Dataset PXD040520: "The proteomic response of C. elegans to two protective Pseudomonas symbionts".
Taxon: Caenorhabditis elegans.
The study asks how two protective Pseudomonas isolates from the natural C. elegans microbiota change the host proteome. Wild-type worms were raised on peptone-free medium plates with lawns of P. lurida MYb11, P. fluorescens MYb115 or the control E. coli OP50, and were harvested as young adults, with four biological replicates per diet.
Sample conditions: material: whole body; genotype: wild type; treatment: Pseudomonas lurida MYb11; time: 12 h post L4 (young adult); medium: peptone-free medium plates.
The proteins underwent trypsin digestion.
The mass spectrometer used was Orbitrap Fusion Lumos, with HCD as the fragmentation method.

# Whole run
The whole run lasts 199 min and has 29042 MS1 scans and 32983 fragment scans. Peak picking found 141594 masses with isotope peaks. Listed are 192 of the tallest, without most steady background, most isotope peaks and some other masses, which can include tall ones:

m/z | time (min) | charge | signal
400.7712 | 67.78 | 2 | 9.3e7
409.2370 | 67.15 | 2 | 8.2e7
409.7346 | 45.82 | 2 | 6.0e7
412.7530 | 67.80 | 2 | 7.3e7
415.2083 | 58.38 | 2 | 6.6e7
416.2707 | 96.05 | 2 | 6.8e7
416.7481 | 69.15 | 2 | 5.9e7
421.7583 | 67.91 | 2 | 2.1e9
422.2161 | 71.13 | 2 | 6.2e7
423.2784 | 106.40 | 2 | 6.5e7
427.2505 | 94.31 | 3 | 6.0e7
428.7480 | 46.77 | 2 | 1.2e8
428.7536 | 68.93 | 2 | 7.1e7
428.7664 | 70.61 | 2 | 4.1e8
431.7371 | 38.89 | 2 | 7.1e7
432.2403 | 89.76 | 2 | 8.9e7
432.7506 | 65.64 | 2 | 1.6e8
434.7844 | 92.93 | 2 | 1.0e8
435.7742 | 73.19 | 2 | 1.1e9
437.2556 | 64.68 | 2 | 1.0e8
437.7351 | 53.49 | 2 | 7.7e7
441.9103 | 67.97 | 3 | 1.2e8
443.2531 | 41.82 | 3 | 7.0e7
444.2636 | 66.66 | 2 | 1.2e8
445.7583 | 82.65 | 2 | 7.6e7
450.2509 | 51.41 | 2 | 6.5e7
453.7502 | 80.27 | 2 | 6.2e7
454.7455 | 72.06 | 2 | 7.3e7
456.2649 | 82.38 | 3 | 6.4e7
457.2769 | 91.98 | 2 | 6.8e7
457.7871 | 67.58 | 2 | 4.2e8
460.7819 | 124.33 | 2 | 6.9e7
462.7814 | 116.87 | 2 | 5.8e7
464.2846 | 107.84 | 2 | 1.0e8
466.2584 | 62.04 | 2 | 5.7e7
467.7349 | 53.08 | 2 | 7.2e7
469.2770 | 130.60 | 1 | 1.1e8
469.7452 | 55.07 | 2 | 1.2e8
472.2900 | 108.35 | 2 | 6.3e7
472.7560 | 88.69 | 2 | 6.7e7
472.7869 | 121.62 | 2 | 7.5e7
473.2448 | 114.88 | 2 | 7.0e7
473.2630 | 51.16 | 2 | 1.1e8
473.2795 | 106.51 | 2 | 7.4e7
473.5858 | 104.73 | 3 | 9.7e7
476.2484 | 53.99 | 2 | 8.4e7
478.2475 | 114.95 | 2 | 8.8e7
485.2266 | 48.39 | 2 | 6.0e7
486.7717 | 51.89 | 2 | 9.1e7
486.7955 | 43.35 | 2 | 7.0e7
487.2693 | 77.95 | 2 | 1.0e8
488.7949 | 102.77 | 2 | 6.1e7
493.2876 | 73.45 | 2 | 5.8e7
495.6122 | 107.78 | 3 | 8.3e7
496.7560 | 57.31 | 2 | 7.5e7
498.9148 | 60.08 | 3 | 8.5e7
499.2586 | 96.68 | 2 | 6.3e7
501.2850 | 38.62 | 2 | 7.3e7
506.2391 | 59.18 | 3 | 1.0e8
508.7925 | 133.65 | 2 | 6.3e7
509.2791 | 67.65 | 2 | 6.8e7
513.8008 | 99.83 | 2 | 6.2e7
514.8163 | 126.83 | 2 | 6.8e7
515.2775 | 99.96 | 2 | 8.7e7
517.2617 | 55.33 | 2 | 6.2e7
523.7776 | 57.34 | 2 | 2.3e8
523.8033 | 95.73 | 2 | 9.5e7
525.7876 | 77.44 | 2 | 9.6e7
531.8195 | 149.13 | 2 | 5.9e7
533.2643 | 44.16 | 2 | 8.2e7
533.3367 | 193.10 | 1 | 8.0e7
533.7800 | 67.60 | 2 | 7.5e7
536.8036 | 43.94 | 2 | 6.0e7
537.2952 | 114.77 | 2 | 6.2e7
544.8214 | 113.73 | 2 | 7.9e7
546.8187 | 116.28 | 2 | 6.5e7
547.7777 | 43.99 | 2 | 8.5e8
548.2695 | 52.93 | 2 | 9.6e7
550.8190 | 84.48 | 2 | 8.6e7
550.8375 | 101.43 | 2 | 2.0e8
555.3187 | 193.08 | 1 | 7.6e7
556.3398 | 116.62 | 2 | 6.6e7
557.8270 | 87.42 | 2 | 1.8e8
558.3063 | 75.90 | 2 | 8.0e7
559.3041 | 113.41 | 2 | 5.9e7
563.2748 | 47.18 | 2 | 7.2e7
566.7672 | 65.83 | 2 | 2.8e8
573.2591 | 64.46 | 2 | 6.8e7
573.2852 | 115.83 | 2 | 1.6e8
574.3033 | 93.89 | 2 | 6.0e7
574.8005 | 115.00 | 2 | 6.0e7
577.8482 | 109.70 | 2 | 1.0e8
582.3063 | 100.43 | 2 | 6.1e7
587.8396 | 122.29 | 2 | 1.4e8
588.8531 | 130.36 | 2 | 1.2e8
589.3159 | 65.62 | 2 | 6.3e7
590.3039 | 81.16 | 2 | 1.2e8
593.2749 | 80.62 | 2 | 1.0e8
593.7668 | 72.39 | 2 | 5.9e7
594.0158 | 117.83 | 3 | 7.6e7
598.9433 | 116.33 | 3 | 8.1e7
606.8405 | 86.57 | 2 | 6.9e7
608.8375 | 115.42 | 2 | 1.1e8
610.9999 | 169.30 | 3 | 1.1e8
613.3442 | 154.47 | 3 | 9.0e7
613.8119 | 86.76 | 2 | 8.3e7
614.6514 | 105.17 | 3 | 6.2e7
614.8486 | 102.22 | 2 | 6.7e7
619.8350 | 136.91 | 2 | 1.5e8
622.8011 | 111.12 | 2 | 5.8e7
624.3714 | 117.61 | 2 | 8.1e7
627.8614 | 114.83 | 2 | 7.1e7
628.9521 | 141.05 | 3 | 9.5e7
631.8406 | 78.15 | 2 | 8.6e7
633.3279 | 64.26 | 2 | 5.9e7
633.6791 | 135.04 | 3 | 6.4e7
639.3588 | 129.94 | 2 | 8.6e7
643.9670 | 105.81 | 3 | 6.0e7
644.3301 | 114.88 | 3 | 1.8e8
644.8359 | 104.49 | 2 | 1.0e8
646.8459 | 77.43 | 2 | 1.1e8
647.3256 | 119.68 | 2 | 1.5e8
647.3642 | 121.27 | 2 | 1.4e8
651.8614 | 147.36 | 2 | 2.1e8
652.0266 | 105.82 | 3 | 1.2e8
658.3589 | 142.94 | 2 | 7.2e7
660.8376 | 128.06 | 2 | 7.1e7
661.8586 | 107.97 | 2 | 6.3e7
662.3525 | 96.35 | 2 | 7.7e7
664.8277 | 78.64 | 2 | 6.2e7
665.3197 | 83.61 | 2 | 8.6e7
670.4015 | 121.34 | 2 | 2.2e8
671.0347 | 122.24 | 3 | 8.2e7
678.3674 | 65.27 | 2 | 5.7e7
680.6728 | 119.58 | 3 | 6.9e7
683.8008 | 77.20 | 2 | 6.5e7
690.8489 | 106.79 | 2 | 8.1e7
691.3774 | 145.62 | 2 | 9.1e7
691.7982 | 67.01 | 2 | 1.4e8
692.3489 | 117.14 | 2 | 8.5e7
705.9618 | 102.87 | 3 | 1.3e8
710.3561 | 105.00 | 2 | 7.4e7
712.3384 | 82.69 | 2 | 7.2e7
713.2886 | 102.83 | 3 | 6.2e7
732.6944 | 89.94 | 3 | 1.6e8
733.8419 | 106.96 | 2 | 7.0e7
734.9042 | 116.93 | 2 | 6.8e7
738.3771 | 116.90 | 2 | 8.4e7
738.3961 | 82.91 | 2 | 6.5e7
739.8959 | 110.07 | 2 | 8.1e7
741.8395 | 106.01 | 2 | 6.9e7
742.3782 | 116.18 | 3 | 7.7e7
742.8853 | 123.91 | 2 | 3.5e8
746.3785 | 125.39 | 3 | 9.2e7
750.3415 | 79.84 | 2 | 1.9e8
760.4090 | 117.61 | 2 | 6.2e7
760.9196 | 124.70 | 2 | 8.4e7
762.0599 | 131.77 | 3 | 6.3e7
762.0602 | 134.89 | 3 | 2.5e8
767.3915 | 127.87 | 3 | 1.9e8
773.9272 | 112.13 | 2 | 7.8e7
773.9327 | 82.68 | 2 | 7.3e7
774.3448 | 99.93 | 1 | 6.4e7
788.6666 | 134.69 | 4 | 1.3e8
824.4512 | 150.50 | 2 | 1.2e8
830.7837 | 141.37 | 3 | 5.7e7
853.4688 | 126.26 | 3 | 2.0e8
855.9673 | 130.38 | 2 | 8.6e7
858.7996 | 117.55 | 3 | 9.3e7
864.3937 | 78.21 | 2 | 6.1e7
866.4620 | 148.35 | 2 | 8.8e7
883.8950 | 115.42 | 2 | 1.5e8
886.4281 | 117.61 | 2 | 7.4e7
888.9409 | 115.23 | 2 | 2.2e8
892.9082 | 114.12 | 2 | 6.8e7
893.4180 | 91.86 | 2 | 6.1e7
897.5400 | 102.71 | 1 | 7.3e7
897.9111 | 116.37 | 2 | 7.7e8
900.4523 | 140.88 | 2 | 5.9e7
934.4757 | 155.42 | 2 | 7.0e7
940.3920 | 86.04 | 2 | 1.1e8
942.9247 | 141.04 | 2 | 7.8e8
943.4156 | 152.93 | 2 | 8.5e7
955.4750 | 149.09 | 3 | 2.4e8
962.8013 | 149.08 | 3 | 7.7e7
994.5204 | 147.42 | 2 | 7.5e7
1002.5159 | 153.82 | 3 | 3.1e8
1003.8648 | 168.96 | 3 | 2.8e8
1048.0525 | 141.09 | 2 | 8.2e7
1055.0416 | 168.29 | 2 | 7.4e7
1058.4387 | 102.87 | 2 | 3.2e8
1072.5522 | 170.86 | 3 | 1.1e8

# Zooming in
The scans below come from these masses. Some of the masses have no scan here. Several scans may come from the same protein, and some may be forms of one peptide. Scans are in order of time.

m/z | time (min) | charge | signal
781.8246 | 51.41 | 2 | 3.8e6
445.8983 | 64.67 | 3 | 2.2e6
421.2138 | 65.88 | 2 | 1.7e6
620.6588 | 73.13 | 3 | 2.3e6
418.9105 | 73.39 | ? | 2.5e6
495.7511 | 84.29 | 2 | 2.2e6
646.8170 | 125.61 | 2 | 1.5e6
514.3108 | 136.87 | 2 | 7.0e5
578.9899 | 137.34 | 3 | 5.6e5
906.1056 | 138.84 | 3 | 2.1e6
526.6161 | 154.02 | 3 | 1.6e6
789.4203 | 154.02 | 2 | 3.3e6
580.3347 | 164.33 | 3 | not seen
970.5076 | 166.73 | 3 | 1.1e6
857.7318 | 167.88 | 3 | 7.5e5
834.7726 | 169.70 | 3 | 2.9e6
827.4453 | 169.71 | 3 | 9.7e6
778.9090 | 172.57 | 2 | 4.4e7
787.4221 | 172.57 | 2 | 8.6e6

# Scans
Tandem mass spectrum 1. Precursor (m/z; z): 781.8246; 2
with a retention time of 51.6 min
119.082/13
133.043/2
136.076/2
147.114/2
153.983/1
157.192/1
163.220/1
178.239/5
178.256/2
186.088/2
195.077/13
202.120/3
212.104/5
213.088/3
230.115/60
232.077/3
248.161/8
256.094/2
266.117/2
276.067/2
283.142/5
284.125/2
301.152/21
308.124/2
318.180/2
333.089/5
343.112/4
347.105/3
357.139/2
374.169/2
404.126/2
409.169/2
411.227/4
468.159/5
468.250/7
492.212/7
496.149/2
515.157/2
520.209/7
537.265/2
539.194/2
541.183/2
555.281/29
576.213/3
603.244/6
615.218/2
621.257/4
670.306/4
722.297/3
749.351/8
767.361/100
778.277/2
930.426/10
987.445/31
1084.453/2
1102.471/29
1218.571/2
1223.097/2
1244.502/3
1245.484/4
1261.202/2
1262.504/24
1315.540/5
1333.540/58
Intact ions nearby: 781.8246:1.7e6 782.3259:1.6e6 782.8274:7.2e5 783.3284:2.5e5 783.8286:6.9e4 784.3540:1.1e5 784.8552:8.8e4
Assignment: TQAC[Carbamidomethyl]N[Deamidated]GYPDSGYTK
Match confidence: secure, 99%
Ion assignments: 133.04 -> imm(C(cam)) | 136.08 -> imm(Y) | 147.11 -> y1 | 202.12 -> a2 | 212.10 -> b2-H2O | 213.09 -> b2-NH3 | 230.12 -> b2 | 232.08 -> internal AC[Carbamidomethyl] | 248.16 -> y2 | 276.07 -> internal C[Carbamidomethyl]N[Deamidated] | 283.14 -> b3-H2O | 284.13 -> b3-NH3 | 301.15 -> b3 | 308.12 -> internal SGY | 333.09 -> internal C[Carbamidomethyl]N[Deamidated]G | 347.11 -> internal AC[Carbamidomethyl]N[Deamidated] | 404.13 -> internal AC[Carbamidomethyl]N[Deamidated]G | 411.23 -> y3 | 468.25 -> y4 | 496.15 -> internal C[Carbamidomethyl]N[Deamidated]GY | 520.21 -> internal PDSGY | 537.27 -> y5-H2O | 555.28 -> y5 | 576.21 -> b5 | 615.22 -> b6-H2O | 621.26 -> internal PDSGYT | 670.31 -> y6 | 722.30 -> y13-H2O²⁺ | 749.35 -> y7-H2O | 767.36 -> y7 | 778.28 -> b7-H2O | 930.43 -> y8 | 987.45 -> y9 | 1084.45 -> y10-H2O | 1102.47 -> y10 | 1244.50 -> y11-H2O | 1245.48 -> y11-NH3 | 1262.50 -> y11 | 1315.54 -> y12-H2O | 1333.54 -> y12

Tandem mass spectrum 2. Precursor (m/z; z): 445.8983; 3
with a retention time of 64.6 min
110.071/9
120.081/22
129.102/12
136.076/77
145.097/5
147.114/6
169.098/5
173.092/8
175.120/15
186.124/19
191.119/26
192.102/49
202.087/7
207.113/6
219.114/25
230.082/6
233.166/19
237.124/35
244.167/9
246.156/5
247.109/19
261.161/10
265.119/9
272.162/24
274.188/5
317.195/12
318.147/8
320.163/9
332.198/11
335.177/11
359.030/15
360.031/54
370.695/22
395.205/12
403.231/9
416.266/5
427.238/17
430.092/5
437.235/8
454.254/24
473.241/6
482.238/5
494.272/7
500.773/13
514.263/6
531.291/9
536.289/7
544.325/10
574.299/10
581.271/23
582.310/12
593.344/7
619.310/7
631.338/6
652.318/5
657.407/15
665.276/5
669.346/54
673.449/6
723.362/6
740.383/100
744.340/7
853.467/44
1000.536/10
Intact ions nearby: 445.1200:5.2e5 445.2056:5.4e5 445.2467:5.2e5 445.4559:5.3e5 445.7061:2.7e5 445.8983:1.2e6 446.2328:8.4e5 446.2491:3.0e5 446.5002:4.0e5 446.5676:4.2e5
Assignment: YTAFLASQHAAR
Match confidence: secure, 99%
Ion assignments: 110.07 -> imm(H) | 120.08 -> imm(F) | 136.08 -> imm(Y) | 145.10 -> internal TA-CO | 173.09 -> internal TA | 175.12 -> y1 | 191.12 -> internal AF-CO | 219.11 -> internal AF | 233.17 -> internal FL-CO | 237.12 -> a2 | 246.16 -> y2 | 247.11 -> b2-H2O | 261.16 -> internal FL | 265.12 -> b2 | 272.16 -> internal LAS | 317.20 -> y3 | 318.15 -> b3-H2O | 320.16 -> internal TAF | 332.20 -> internal AFL | 335.18 -> y6²⁺ | 370.70 -> y7²⁺ | 427.24 -> y8²⁺ | 454.25 -> y4 | 500.77 -> y9²⁺ | 536.29 -> y10²⁺ | 582.31 -> y5 | 652.32 -> y6-NH3 | 669.35 -> y6 | 723.36 -> y7-NH3 | 740.38 -> y7 | 853.47 -> y8 | 1000.54 -> y9

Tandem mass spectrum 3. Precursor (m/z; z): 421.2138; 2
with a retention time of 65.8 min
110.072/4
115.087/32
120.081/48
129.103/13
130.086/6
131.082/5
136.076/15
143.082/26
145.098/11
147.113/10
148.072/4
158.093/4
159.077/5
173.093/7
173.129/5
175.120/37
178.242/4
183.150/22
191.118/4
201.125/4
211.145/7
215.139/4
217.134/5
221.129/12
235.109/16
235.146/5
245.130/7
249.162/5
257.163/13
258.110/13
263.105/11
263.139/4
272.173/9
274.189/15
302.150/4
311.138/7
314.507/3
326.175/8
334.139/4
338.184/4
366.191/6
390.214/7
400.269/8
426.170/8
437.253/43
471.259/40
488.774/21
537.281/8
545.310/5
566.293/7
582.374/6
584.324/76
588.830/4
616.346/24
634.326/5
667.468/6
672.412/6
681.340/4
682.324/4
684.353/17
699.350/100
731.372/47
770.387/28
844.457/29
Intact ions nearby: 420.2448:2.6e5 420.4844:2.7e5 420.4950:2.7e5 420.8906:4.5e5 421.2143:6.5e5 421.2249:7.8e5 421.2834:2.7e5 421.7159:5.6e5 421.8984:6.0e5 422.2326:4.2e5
Assignment: AADFYVR
Match confidence: secure, 99%
Ion assignments: 115.09 -> a2 | 120.08 -> imm(F) | 136.08 -> imm(Y) | 143.08 -> b2 | 158.09 -> y1-NH3 | 175.12 -> y1 | 235.11 -> internal DF-CO | 235.15 -> internal YV-CO | 257.16 -> y2-NH3 | 258.11 -> b3 | 263.11 -> internal DF | 263.14 -> internal YV | 274.19 -> y2 | 311.14 -> internal FY | 334.14 -> internal ADF | 426.17 -> internal DFY | 437.25 -> y3 | 584.32 -> y4 | 681.34 -> y5-H2O | 682.32 -> y5-NH3 | 699.35 -> y5 | 770.39 -> y6
Probable second peptide in the scan: ATFPLDSEKPR, charge 3, m/z 420.89; its peaks: 173.09 -> b2 | 272.17 -> y2 | 400.27 -> y3 | 616.35 -> y5 | 731.37 -> y6 | 844.46 -> y7

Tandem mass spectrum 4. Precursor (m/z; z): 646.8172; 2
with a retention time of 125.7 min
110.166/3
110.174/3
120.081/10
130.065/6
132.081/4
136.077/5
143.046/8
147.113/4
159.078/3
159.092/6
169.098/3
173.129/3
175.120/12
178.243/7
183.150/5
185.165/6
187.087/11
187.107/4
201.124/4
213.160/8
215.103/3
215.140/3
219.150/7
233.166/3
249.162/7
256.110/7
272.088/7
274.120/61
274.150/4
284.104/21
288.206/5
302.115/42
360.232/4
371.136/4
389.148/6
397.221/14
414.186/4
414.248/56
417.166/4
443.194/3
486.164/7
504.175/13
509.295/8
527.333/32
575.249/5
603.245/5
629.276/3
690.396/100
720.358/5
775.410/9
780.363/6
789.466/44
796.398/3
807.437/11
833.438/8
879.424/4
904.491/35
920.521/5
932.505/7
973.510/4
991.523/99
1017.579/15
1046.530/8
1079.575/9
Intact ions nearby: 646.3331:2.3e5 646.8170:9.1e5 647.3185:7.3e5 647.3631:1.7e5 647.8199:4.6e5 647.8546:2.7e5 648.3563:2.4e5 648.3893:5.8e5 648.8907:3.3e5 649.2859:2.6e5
Assignment: DWSDVYLPAAR
Match confidence: secure, 99%
Ion assignments: 136.08 -> imm(Y) | 159.09 -> imm(W) | 169.10 -> internal PA | 175.12 -> y1 | 187.11 -> internal DV-CO | 215.10 -> internal DV | 274.12 -> a2 | 284.10 -> b2-H2O | 302.12 -> b2 | 371.14 -> b3-H2O | 389.15 -> b3 | 397.22 -> y4-NH3 | 414.25 -> y4 | 486.16 -> b4-H2O | 504.18 -> b4 | 527.33 -> y5 | 575.25 -> a5 | 603.25 -> b5 | 690.40 -> y6 | 789.47 -> y7 | 904.49 -> y8 | 973.51 -> y9-H2O | 991.52 -> y9

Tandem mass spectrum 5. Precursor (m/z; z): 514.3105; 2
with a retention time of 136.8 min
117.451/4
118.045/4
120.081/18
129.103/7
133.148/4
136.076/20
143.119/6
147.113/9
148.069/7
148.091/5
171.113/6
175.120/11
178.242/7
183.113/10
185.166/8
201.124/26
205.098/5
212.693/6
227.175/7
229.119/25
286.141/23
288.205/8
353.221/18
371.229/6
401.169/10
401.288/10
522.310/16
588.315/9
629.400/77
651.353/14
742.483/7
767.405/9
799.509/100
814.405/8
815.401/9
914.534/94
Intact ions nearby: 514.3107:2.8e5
Assignment: IDGIDILLR
Match confidence: secure, 99%
Ion assignments: 143.12 -> internal GI-CO | 171.11 -> internal GI | 175.12 -> y1 | 201.12 -> a2 | 227.18 -> internal IL | 229.12 -> b2 | 286.14 -> b3 | 288.21 -> y2 | 401.17 -> internal DGID | 401.29 -> y3 | 629.40 -> y5 | 742.48 -> y6 | 799.51 -> y7 | 914.53 -> y8

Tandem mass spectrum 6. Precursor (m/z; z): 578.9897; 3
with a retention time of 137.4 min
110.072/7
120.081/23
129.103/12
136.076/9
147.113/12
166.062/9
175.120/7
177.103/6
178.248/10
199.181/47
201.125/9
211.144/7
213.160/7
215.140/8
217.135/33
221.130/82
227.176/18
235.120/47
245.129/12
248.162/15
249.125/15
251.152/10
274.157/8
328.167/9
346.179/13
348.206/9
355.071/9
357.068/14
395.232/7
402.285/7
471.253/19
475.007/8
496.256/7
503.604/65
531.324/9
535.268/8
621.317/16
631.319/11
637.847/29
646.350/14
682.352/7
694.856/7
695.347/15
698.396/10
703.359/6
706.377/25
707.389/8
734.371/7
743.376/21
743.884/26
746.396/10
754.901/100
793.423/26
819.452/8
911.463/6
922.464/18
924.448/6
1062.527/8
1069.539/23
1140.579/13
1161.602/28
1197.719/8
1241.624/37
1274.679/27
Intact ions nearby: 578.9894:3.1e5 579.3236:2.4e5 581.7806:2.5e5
Assignment: LLPHIVENVGFVFTK with a sodium ion in place of a proton (+21.982 Da) (unlocalised)
Match confidence: probable, 90%
Ion assignments: 110.07 -> imm(H) | 120.08 -> imm(F) | 129.10 -> y1-H2O | 147.11 -> y1 | 199.18 -> a2 | 227.18 -> b2 | 248.16 -> y2 | 348.21 -> internal LPH | 395.23 -> y3 | 471.25 -> y12³⁺ | 503.60 -> y13³⁺ | 637.85 -> y11²⁺ | 698.40 -> y6 | 706.38 -> y12²⁺ | 746.40 -> y13-NH3²⁺ | 754.90 -> y13²⁺ | 1062.53 -> y9 | 1161.60 -> y10 | 1274.68 -> y11

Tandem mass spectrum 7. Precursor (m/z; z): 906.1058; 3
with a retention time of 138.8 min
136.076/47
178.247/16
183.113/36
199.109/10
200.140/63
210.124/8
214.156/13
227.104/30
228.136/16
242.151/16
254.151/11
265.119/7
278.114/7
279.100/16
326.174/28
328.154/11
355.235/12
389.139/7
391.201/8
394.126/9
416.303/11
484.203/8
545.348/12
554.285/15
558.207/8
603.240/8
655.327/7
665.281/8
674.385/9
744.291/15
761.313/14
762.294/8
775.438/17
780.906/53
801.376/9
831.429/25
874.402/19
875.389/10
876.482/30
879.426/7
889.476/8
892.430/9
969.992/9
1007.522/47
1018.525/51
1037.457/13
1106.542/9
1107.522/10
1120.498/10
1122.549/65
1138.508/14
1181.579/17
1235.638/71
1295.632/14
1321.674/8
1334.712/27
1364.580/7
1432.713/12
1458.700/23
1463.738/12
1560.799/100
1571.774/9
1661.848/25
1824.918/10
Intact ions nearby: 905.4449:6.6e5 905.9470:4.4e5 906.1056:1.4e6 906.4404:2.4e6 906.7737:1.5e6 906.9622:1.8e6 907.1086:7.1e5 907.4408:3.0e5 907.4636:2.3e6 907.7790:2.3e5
Assignment: QVYDDGTLYTPEVLDMTTEELRK
Match confidence: secure, 99%
Ion assignments: 136.08 -> imm(Y) | 199.11 -> internal TP | 200.14 -> a2 | 210.12 -> b2-H2O | 227.10 -> internal PE | 228.14 -> b2 | 265.12 -> internal YT | 279.10 -> internal YD | 326.17 -> internal PEV | 328.15 -> internal TPE | 391.20 -> b3 | 394.13 -> internal YDD | 416.30 -> y3 | 545.35 -> y4 | 554.29 -> internal PEVLD | 603.24 -> b5-H2O | 674.39 -> y5 | 761.31 -> b7-H2O | 762.29 -> b7-NH3 | 775.44 -> y6 | 780.91 -> y13²⁺ | 831.43 -> y14²⁺ | 874.40 -> b8-H2O | 875.39 -> b8-NH3 | 876.48 -> y7 | 1007.52 -> y8 | 1037.46 -> b9-H2O | 1122.55 -> y9 | 1138.51 -> b10-H2O | 1235.64 -> y10 | 1334.71 -> y11 | 1463.74 -> y12 | 1560.80 -> y13 | 1661.85 -> y14 | 1824.92 -> y15

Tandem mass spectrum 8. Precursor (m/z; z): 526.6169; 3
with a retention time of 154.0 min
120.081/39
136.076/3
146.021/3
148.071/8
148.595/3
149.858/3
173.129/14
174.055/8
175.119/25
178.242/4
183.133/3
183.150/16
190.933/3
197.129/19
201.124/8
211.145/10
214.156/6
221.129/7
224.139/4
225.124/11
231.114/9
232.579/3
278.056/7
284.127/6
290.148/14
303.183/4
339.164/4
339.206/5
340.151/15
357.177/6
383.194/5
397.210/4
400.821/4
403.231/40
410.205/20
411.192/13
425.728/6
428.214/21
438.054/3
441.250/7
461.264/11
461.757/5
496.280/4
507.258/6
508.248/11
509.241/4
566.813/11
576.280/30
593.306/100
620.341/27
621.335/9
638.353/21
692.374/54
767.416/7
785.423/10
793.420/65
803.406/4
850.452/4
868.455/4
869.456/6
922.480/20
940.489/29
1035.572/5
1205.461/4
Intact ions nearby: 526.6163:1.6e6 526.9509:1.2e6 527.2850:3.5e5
Assignment: QLDAPLFTVW[Trp->Kynurenin]LDR
Match confidence: probable, 90%
Ion assignments: 120.08 -> imm(F) | 173.13 -> internal TV-CO | 175.12 -> y1 | 183.15 -> internal PL-CO | 201.12 -> internal TV | 211.15 -> internal PL | 214.16 -> a2 | 224.14 -> b2-H2O | 225.12 -> b2-NH3 | 284.13 -> internal DAP | 290.15 -> y2 | 339.16 -> b3-H2O | 340.15 -> b3-NH3 | 357.18 -> b3 | 397.21 -> y6²⁺ | 403.23 -> y3 | 410.21 -> b4-H2O | 411.19 -> b4-NH3 | 428.21 -> b4 | 507.26 -> b5-H2O | 566.81 -> y9-H2O²⁺ | 576.28 -> y4-NH3 | 593.31 -> y4 | 620.34 -> b6-H2O | 638.35 -> b6 | 692.37 -> y5 | 767.42 -> b7-H2O | 785.42 -> b7 | 793.42 -> y6 | 868.46 -> b8-H2O | 922.48 -> y7-H2O | 940.49 -> y7 | 1035.57 -> y8-H2O

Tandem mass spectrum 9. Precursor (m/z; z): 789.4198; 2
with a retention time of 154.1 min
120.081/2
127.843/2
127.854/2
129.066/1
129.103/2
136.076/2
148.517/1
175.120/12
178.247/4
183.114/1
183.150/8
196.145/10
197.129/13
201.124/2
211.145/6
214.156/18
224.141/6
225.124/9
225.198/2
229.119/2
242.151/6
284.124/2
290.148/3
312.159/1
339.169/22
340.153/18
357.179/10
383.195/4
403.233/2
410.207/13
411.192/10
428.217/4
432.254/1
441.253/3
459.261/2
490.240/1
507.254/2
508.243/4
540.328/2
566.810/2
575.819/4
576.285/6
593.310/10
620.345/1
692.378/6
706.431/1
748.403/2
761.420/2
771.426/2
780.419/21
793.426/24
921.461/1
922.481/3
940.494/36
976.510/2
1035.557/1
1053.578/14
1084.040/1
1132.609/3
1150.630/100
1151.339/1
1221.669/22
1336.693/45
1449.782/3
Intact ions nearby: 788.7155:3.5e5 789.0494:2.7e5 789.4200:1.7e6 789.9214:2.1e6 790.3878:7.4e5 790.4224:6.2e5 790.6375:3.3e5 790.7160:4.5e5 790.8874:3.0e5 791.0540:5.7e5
The same neutral mass as scan 8, in a different charge state and at about the same time. The peaks in common include that scan's b4, y1, y2, y3, y4, y5, y6 and y7.
Assignment: QLDAPLFTVW[Trp->Kynurenin]LDR
Match confidence: probable, 90%
Ion assignments: 120.08 -> imm(F) | 175.12 -> y1 | 183.11 -> internal TV-H2O | 183.15 -> internal PL-CO | 201.12 -> internal TV | 211.15 -> internal PL | 214.16 -> a2 | 224.14 -> b2-H2O | 225.12 -> b2-NH3 | 229.12 -> internal LD | 242.15 -> b2 | 284.12 -> internal DAP | 290.15 -> y2 | 339.17 -> b3-H2O | 340.15 -> b3-NH3 | 357.18 -> b3 | 403.23 -> y3 | 410.21 -> b4-H2O | 411.19 -> b4-NH3 | 428.22 -> b4 | 459.26 -> internal PLFT | 507.25 -> b5-H2O | 508.24 -> b5-NH3 | 566.81 -> y9-H2O²⁺ | 575.82 -> y9²⁺ | 576.29 -> y4-NH3 | 593.31 -> y4 | 620.35 -> b6-H2O | 692.38 -> y5 | 748.40 -> internal PLFTVW[Trp->Kynurenin] | 780.42 -> precursor-H2O²⁺ | 793.43 -> y6 | 922.48 -> y7-H2O | 940.49 -> y7 | 1053.58 -> y8 | 1150.63 -> y9 | 1221.67 -> y10 | 1336.69 -> y11 | 1449.78 -> y12

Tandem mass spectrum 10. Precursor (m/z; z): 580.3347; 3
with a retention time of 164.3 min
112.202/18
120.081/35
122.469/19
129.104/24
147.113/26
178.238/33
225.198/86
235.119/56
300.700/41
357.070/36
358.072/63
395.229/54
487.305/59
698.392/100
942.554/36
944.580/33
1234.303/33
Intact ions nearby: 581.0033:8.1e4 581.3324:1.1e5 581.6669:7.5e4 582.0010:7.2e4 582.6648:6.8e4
Assignment: [Delta:H(2)C(2)]-LLPHIVENVGFVFTK
Match confidence: outside chance, 35%
Ion assignments: 120.08 -> imm(F) | 129.10 -> y1-H2O | 147.11 -> y1 | 225.20 -> a2 | 235.12 -> internal PH | 300.70 -> b5²⁺ | 395.23 -> y3 | 487.31 -> b4 | 698.39 -> y6 | 942.55 -> b8

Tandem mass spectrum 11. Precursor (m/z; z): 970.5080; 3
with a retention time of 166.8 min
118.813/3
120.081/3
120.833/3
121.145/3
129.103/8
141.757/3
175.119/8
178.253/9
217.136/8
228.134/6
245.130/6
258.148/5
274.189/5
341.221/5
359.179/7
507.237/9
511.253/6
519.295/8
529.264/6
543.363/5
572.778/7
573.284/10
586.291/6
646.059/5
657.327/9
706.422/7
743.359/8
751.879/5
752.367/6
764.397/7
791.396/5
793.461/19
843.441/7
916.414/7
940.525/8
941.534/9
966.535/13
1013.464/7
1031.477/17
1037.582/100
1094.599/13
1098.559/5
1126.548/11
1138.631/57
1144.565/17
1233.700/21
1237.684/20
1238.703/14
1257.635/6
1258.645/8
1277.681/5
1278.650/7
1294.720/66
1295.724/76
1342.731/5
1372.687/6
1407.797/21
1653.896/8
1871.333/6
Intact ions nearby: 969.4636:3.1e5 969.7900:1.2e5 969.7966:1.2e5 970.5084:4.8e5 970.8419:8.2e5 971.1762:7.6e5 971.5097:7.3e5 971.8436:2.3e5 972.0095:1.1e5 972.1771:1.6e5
Assignment: EGDKVGASESALLNMLGVTPFSYGLVVR
Match confidence: secure, 99%
Ion assignments: 120.08 -> imm(F) | 175.12 -> y1 | 217.14 -> internal PF-CO | 228.13 -> internal LN | 245.13 -> internal PF | 258.15 -> internal GVT | 274.19 -> y2 | 341.22 -> internal LLN | 359.18 -> internal LNM | 507.24 -> b11-H2O²⁺ | 511.25 -> b5-H2O | 519.30 -> y9²⁺ | 529.26 -> b5 | 543.36 -> y5 | 572.78 -> b12²⁺ | 586.29 -> b6 | 657.33 -> b7 | 706.42 -> y6 | 743.36 -> b15-NH3²⁺ | 793.46 -> y7 | 940.53 -> y8 | 941.53 -> y8 13C | 966.54 -> y18-H2O²⁺ | 1013.46 -> b11-H2O | 1031.48 -> b11 | 1037.58 -> y9 | 1126.55 -> b12-H2O | 1138.63 -> y10 | 1144.57 -> b12 | 1237.68 -> y11 | 1257.64 -> b13 | 1258.65 -> b13 13C | 1277.68 -> y12-NH3 | 1294.72 -> y12 | 1295.72 -> y25-H2O²⁺ | 1407.80 -> y13

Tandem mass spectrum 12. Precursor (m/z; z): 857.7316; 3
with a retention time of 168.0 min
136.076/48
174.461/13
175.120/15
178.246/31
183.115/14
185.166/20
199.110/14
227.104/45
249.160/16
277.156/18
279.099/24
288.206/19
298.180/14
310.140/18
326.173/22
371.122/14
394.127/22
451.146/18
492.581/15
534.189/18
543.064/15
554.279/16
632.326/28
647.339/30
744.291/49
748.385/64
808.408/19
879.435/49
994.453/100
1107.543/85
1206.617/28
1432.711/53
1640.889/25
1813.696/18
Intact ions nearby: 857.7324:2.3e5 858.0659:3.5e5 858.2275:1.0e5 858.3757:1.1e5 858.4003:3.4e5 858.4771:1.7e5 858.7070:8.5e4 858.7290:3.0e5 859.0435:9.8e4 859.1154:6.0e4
Assignment: [Gln->pyro-Glu]-QVYDDGTLYTPEVLDMTTEELR
Match confidence: probable, 90%
Ion assignments: 136.08 -> imm(Y) | 175.12 -> y1 | 183.12 -> a2 | 199.11 -> internal TP | 227.10 -> internal PE | 249.16 -> internal LY-CO | 277.16 -> internal LY | 279.10 -> internal YD | 288.21 -> y2 | 326.17 -> internal PEV | 394.13 -> internal YDD | 451.15 -> internal YDDG | 554.28 -> y9²⁺ | 647.34 -> y5 | 744.29 -> b7-H2O | 748.39 -> y6 | 879.44 -> y7 | 994.45 -> y8 | 1107.54 -> y9 | 1206.62 -> y10 | 1432.71 -> y12

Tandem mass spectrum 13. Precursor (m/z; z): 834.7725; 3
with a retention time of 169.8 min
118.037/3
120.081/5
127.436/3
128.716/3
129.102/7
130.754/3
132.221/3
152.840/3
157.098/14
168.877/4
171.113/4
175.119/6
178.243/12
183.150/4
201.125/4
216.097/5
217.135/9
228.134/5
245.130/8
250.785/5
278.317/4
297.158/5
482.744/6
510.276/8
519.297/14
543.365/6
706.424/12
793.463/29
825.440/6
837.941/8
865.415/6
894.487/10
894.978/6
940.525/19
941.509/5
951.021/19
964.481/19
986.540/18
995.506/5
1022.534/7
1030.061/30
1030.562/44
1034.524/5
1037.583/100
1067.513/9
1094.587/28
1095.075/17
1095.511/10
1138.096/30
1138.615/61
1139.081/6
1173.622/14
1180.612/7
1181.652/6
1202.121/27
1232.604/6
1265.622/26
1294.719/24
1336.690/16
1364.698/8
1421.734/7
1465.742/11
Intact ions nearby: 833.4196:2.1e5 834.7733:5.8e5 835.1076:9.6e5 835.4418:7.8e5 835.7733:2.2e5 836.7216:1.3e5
Assignment: not identified

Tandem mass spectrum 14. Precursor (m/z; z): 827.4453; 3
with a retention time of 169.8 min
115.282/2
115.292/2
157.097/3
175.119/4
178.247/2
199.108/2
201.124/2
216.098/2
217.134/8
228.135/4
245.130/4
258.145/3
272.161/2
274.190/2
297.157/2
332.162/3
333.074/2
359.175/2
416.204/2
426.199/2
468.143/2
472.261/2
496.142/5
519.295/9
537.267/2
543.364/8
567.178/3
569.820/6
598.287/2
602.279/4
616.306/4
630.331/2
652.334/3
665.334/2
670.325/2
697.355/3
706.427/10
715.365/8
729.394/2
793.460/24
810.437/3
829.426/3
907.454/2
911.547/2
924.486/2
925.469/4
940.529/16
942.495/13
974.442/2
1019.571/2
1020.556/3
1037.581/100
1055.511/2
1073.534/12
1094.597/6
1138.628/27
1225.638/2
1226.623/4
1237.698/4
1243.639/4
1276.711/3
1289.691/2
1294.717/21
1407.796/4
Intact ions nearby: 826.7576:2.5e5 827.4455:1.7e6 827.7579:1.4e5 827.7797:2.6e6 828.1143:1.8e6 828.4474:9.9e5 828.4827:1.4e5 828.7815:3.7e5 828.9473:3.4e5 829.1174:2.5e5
Compared with scan 11, the neutral mass is about 429.19 Da lighter. Recurring here: that scan's y7, y8, y9, y9²⁺, y10, y11, y12 and y13. Moved by the same mass: scan 11's b7 to 228.14 (b3 here), b11 to 602.28 (b7 here), b12 to 715.37 (b8 here).
Assignment: VGASESALLNMLGVTPFSYGLVVR
Match confidence: secure, 99%
Ion assignments: 157.10 -> b2 | 175.12 -> y1 | 199.11 -> internal TP | 201.12 -> internal VT | 216.10 -> internal GAS | 217.13 -> internal PF-CO | 228.14 -> b3 | 245.13 -> internal PF | 258.15 -> internal GVT | 272.16 -> internal SAL | 274.19 -> y2 | 297.16 -> b4-H2O | 332.16 -> internal PFS | 359.18 -> internal LNM | 426.20 -> b5-H2O | 472.26 -> internal LLNM | 519.30 -> y9²⁺ | 543.36 -> y5 | 569.82 -> y10²⁺ | 602.28 -> b7 | 665.33 -> internal PFSYGL | 697.36 -> b8-H2O | 706.43 -> y6 | 715.37 -> b8 | 793.46 -> y7 | 810.44 -> b9-H2O | 924.49 -> b10-H2O | 925.47 -> b10-NH3 | 940.53 -> y8 | 942.50 -> b10 | 1019.57 -> y9-H2O | 1020.56 -> y9-NH3 | 1037.58 -> y9 | 1073.53 -> b11 | 1138.63 -> y10 | 1225.64 -> b13-H2O | 1226.62 -> b13-NH3 | 1237.70 -> y11 | 1243.64 -> b13 | 1276.71 -> y12-H2O | 1294.72 -> y12 | 1407.80 -> y13

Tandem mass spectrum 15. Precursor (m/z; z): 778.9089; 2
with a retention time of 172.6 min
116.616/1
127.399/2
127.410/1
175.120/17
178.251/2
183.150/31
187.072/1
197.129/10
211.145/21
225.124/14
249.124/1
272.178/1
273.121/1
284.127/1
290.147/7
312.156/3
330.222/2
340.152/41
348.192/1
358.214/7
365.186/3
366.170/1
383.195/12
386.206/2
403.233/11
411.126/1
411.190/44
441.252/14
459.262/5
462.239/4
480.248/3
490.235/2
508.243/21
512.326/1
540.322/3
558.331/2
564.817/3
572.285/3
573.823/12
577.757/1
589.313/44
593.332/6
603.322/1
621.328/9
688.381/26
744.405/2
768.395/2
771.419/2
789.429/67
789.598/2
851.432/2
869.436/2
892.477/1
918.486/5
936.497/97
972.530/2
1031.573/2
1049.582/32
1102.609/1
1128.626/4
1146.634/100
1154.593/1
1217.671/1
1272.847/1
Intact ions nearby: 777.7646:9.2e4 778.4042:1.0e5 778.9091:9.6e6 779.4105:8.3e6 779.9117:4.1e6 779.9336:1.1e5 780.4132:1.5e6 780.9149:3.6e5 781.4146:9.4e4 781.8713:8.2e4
Compared with scan 9, this peptide measures about 21.02 Da lighter. The peaks in common include that scan's y1, y2 and y3.
Assignment: [Gln->pyro-Glu]-QLDAPLFTVWLDR
Match confidence: secure, 99%
Ion assignments: 175.12 -> y1 | 183.15 -> internal PL-CO | 187.07 -> internal DA | 197.13 -> a2 | 211.15 -> internal PL | 225.12 -> b2 | 249.12 -> internal FT | 273.12 -> y2-NH3 | 284.13 -> internal DAP | 290.15 -> y2 | 312.16 -> a3 | 340.15 -> b3 | 348.19 -> internal FTV | 358.21 -> internal PLF | 383.20 -> a4 | 386.21 -> y3-NH3 | 403.23 -> y3 | 411.19 -> b4 | 459.26 -> internal PLFT | 480.25 -> a5 | 490.24 -> b5-H2O | 508.24 -> b5 | 558.33 -> internal PLFTV | 564.82 -> y9-H2O²⁺ | 572.29 -> y4-NH3 | 573.82 -> y9²⁺ | 589.31 -> y4 | 593.33 -> a6 | 603.32 -> b6-H2O | 621.33 -> b6 | 688.38 -> y5 | 768.40 -> b7 | 771.42 -> y6-H2O | 789.43 -> y6 | 851.43 -> b8-H2O | 869.44 -> b8 | 918.49 -> y7-H2O | 936.50 -> y7 | 1031.57 -> y8-H2O | 1049.58 -> y8 | 1128.63 -> y9-H2O | 1146.63 -> y9 | 1154.59 -> b10 | 1217.67 -> y10

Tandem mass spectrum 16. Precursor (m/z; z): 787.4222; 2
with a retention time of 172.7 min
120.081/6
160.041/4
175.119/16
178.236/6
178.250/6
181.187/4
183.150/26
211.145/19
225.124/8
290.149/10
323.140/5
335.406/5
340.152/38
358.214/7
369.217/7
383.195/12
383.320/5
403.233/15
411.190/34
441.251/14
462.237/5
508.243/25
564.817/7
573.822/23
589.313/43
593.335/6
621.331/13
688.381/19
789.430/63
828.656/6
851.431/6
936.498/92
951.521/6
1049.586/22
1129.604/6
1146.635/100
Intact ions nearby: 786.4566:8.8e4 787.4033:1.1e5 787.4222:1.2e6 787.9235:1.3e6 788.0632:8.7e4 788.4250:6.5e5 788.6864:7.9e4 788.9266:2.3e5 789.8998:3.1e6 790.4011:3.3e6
Relative to scan 9, the neutral mass is about 4.00 Da lighter. The peaks in common include scan 9's y1, y2 and y3. Shifted by that mass: that scan's y4 to 589.31, y5 to 688.38, y6 to 789.43, y7 to 936.50, y8 to 1049.59.
Assignment: QLDAPLFTVWLDR
Match confidence: secure, 99%
Ion assignments: 120.08 -> imm(F) | 175.12 -> y1 | 183.15 -> internal PL-CO | 211.15 -> internal PL | 225.12 -> b2-NH3 | 290.15 -> y2 | 340.15 -> b3-NH3 | 358.21 -> internal PLF | 403.23 -> y3 | 411.19 -> b4-NH3 | 508.24 -> b5-NH3 | 564.82 -> y9-H2O²⁺ | 573.82 -> y9²⁺ | 589.31 -> y4 | 621.33 -> b6-NH3 | 688.38 -> y5 | 789.43 -> y6 | 936.50 -> y7 | 1049.59 -> y8 | 1129.60 -> y9-NH3 | 1146.64 -> y9

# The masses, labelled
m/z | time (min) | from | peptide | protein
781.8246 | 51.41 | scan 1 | TQAC[Carbamidomethyl]N[Deamidated]GYPDSGYTK | asp-1
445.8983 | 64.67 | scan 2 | YTAFLASQHAAR | asp-1
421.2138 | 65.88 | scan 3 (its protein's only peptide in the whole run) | AADFYVR | mag-1 (rests on one peptide)
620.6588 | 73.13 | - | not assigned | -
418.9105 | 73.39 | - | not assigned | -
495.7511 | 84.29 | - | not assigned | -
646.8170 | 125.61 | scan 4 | DWSDVYLPAAR | tag-18
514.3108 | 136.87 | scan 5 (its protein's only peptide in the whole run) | IDGIDILLR | ctnb-1 (rests on one peptide)
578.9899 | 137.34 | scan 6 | LLPHIVENVGFVFTK with a sodium ion in place of a proton (+21.982 Da); the site is not settled | rplp-0
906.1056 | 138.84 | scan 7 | QVYDDGTLYTPEVLDMTTEELRK | rplp-0
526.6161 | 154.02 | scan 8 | QLDAPLFTVW[Trp->Kynurenin]LDR | asp-1
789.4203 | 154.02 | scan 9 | QLDAPLFTVW[Trp->Kynurenin]LDR | asp-1
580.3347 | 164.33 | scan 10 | [Delta:H(2)C(2)]-LLPHIVENVGFVFTK (only a guess) | rplp-0, if the peptide is right
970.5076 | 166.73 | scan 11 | EGDKVGASESALLNMLGVTPFSYGLVVR | rplp-0
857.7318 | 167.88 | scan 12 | [Gln->pyro-Glu]-QVYDDGTLYTPEVLDMTTEELR | rplp-0
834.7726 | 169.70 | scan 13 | not assigned | -
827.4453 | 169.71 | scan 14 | VGASESALLNMLGVTPFSYGLVVR | rplp-0
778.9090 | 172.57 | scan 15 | [Gln->pyro-Glu]-QLDAPLFTVWLDR | asp-1
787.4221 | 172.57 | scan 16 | QLDAPLFTVWLDR | asp-1

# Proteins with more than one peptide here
- Scans 1, 2, 8, 9, 15 and 16: 3 peptides of Aspartic protease 1 (asp-1, G5EEI4). These scans cover residues 38-49, 101-114 and 205-217 of its 396 residues.
- Scans 6, 7, 11, 12 and 14: 5 peptides of Large ribosomal subunit protein uL10 (rplp-0, Q93572). These scans cover residues 78-92 and 163-213 of its 312 residues. Scan 10 may belong here too.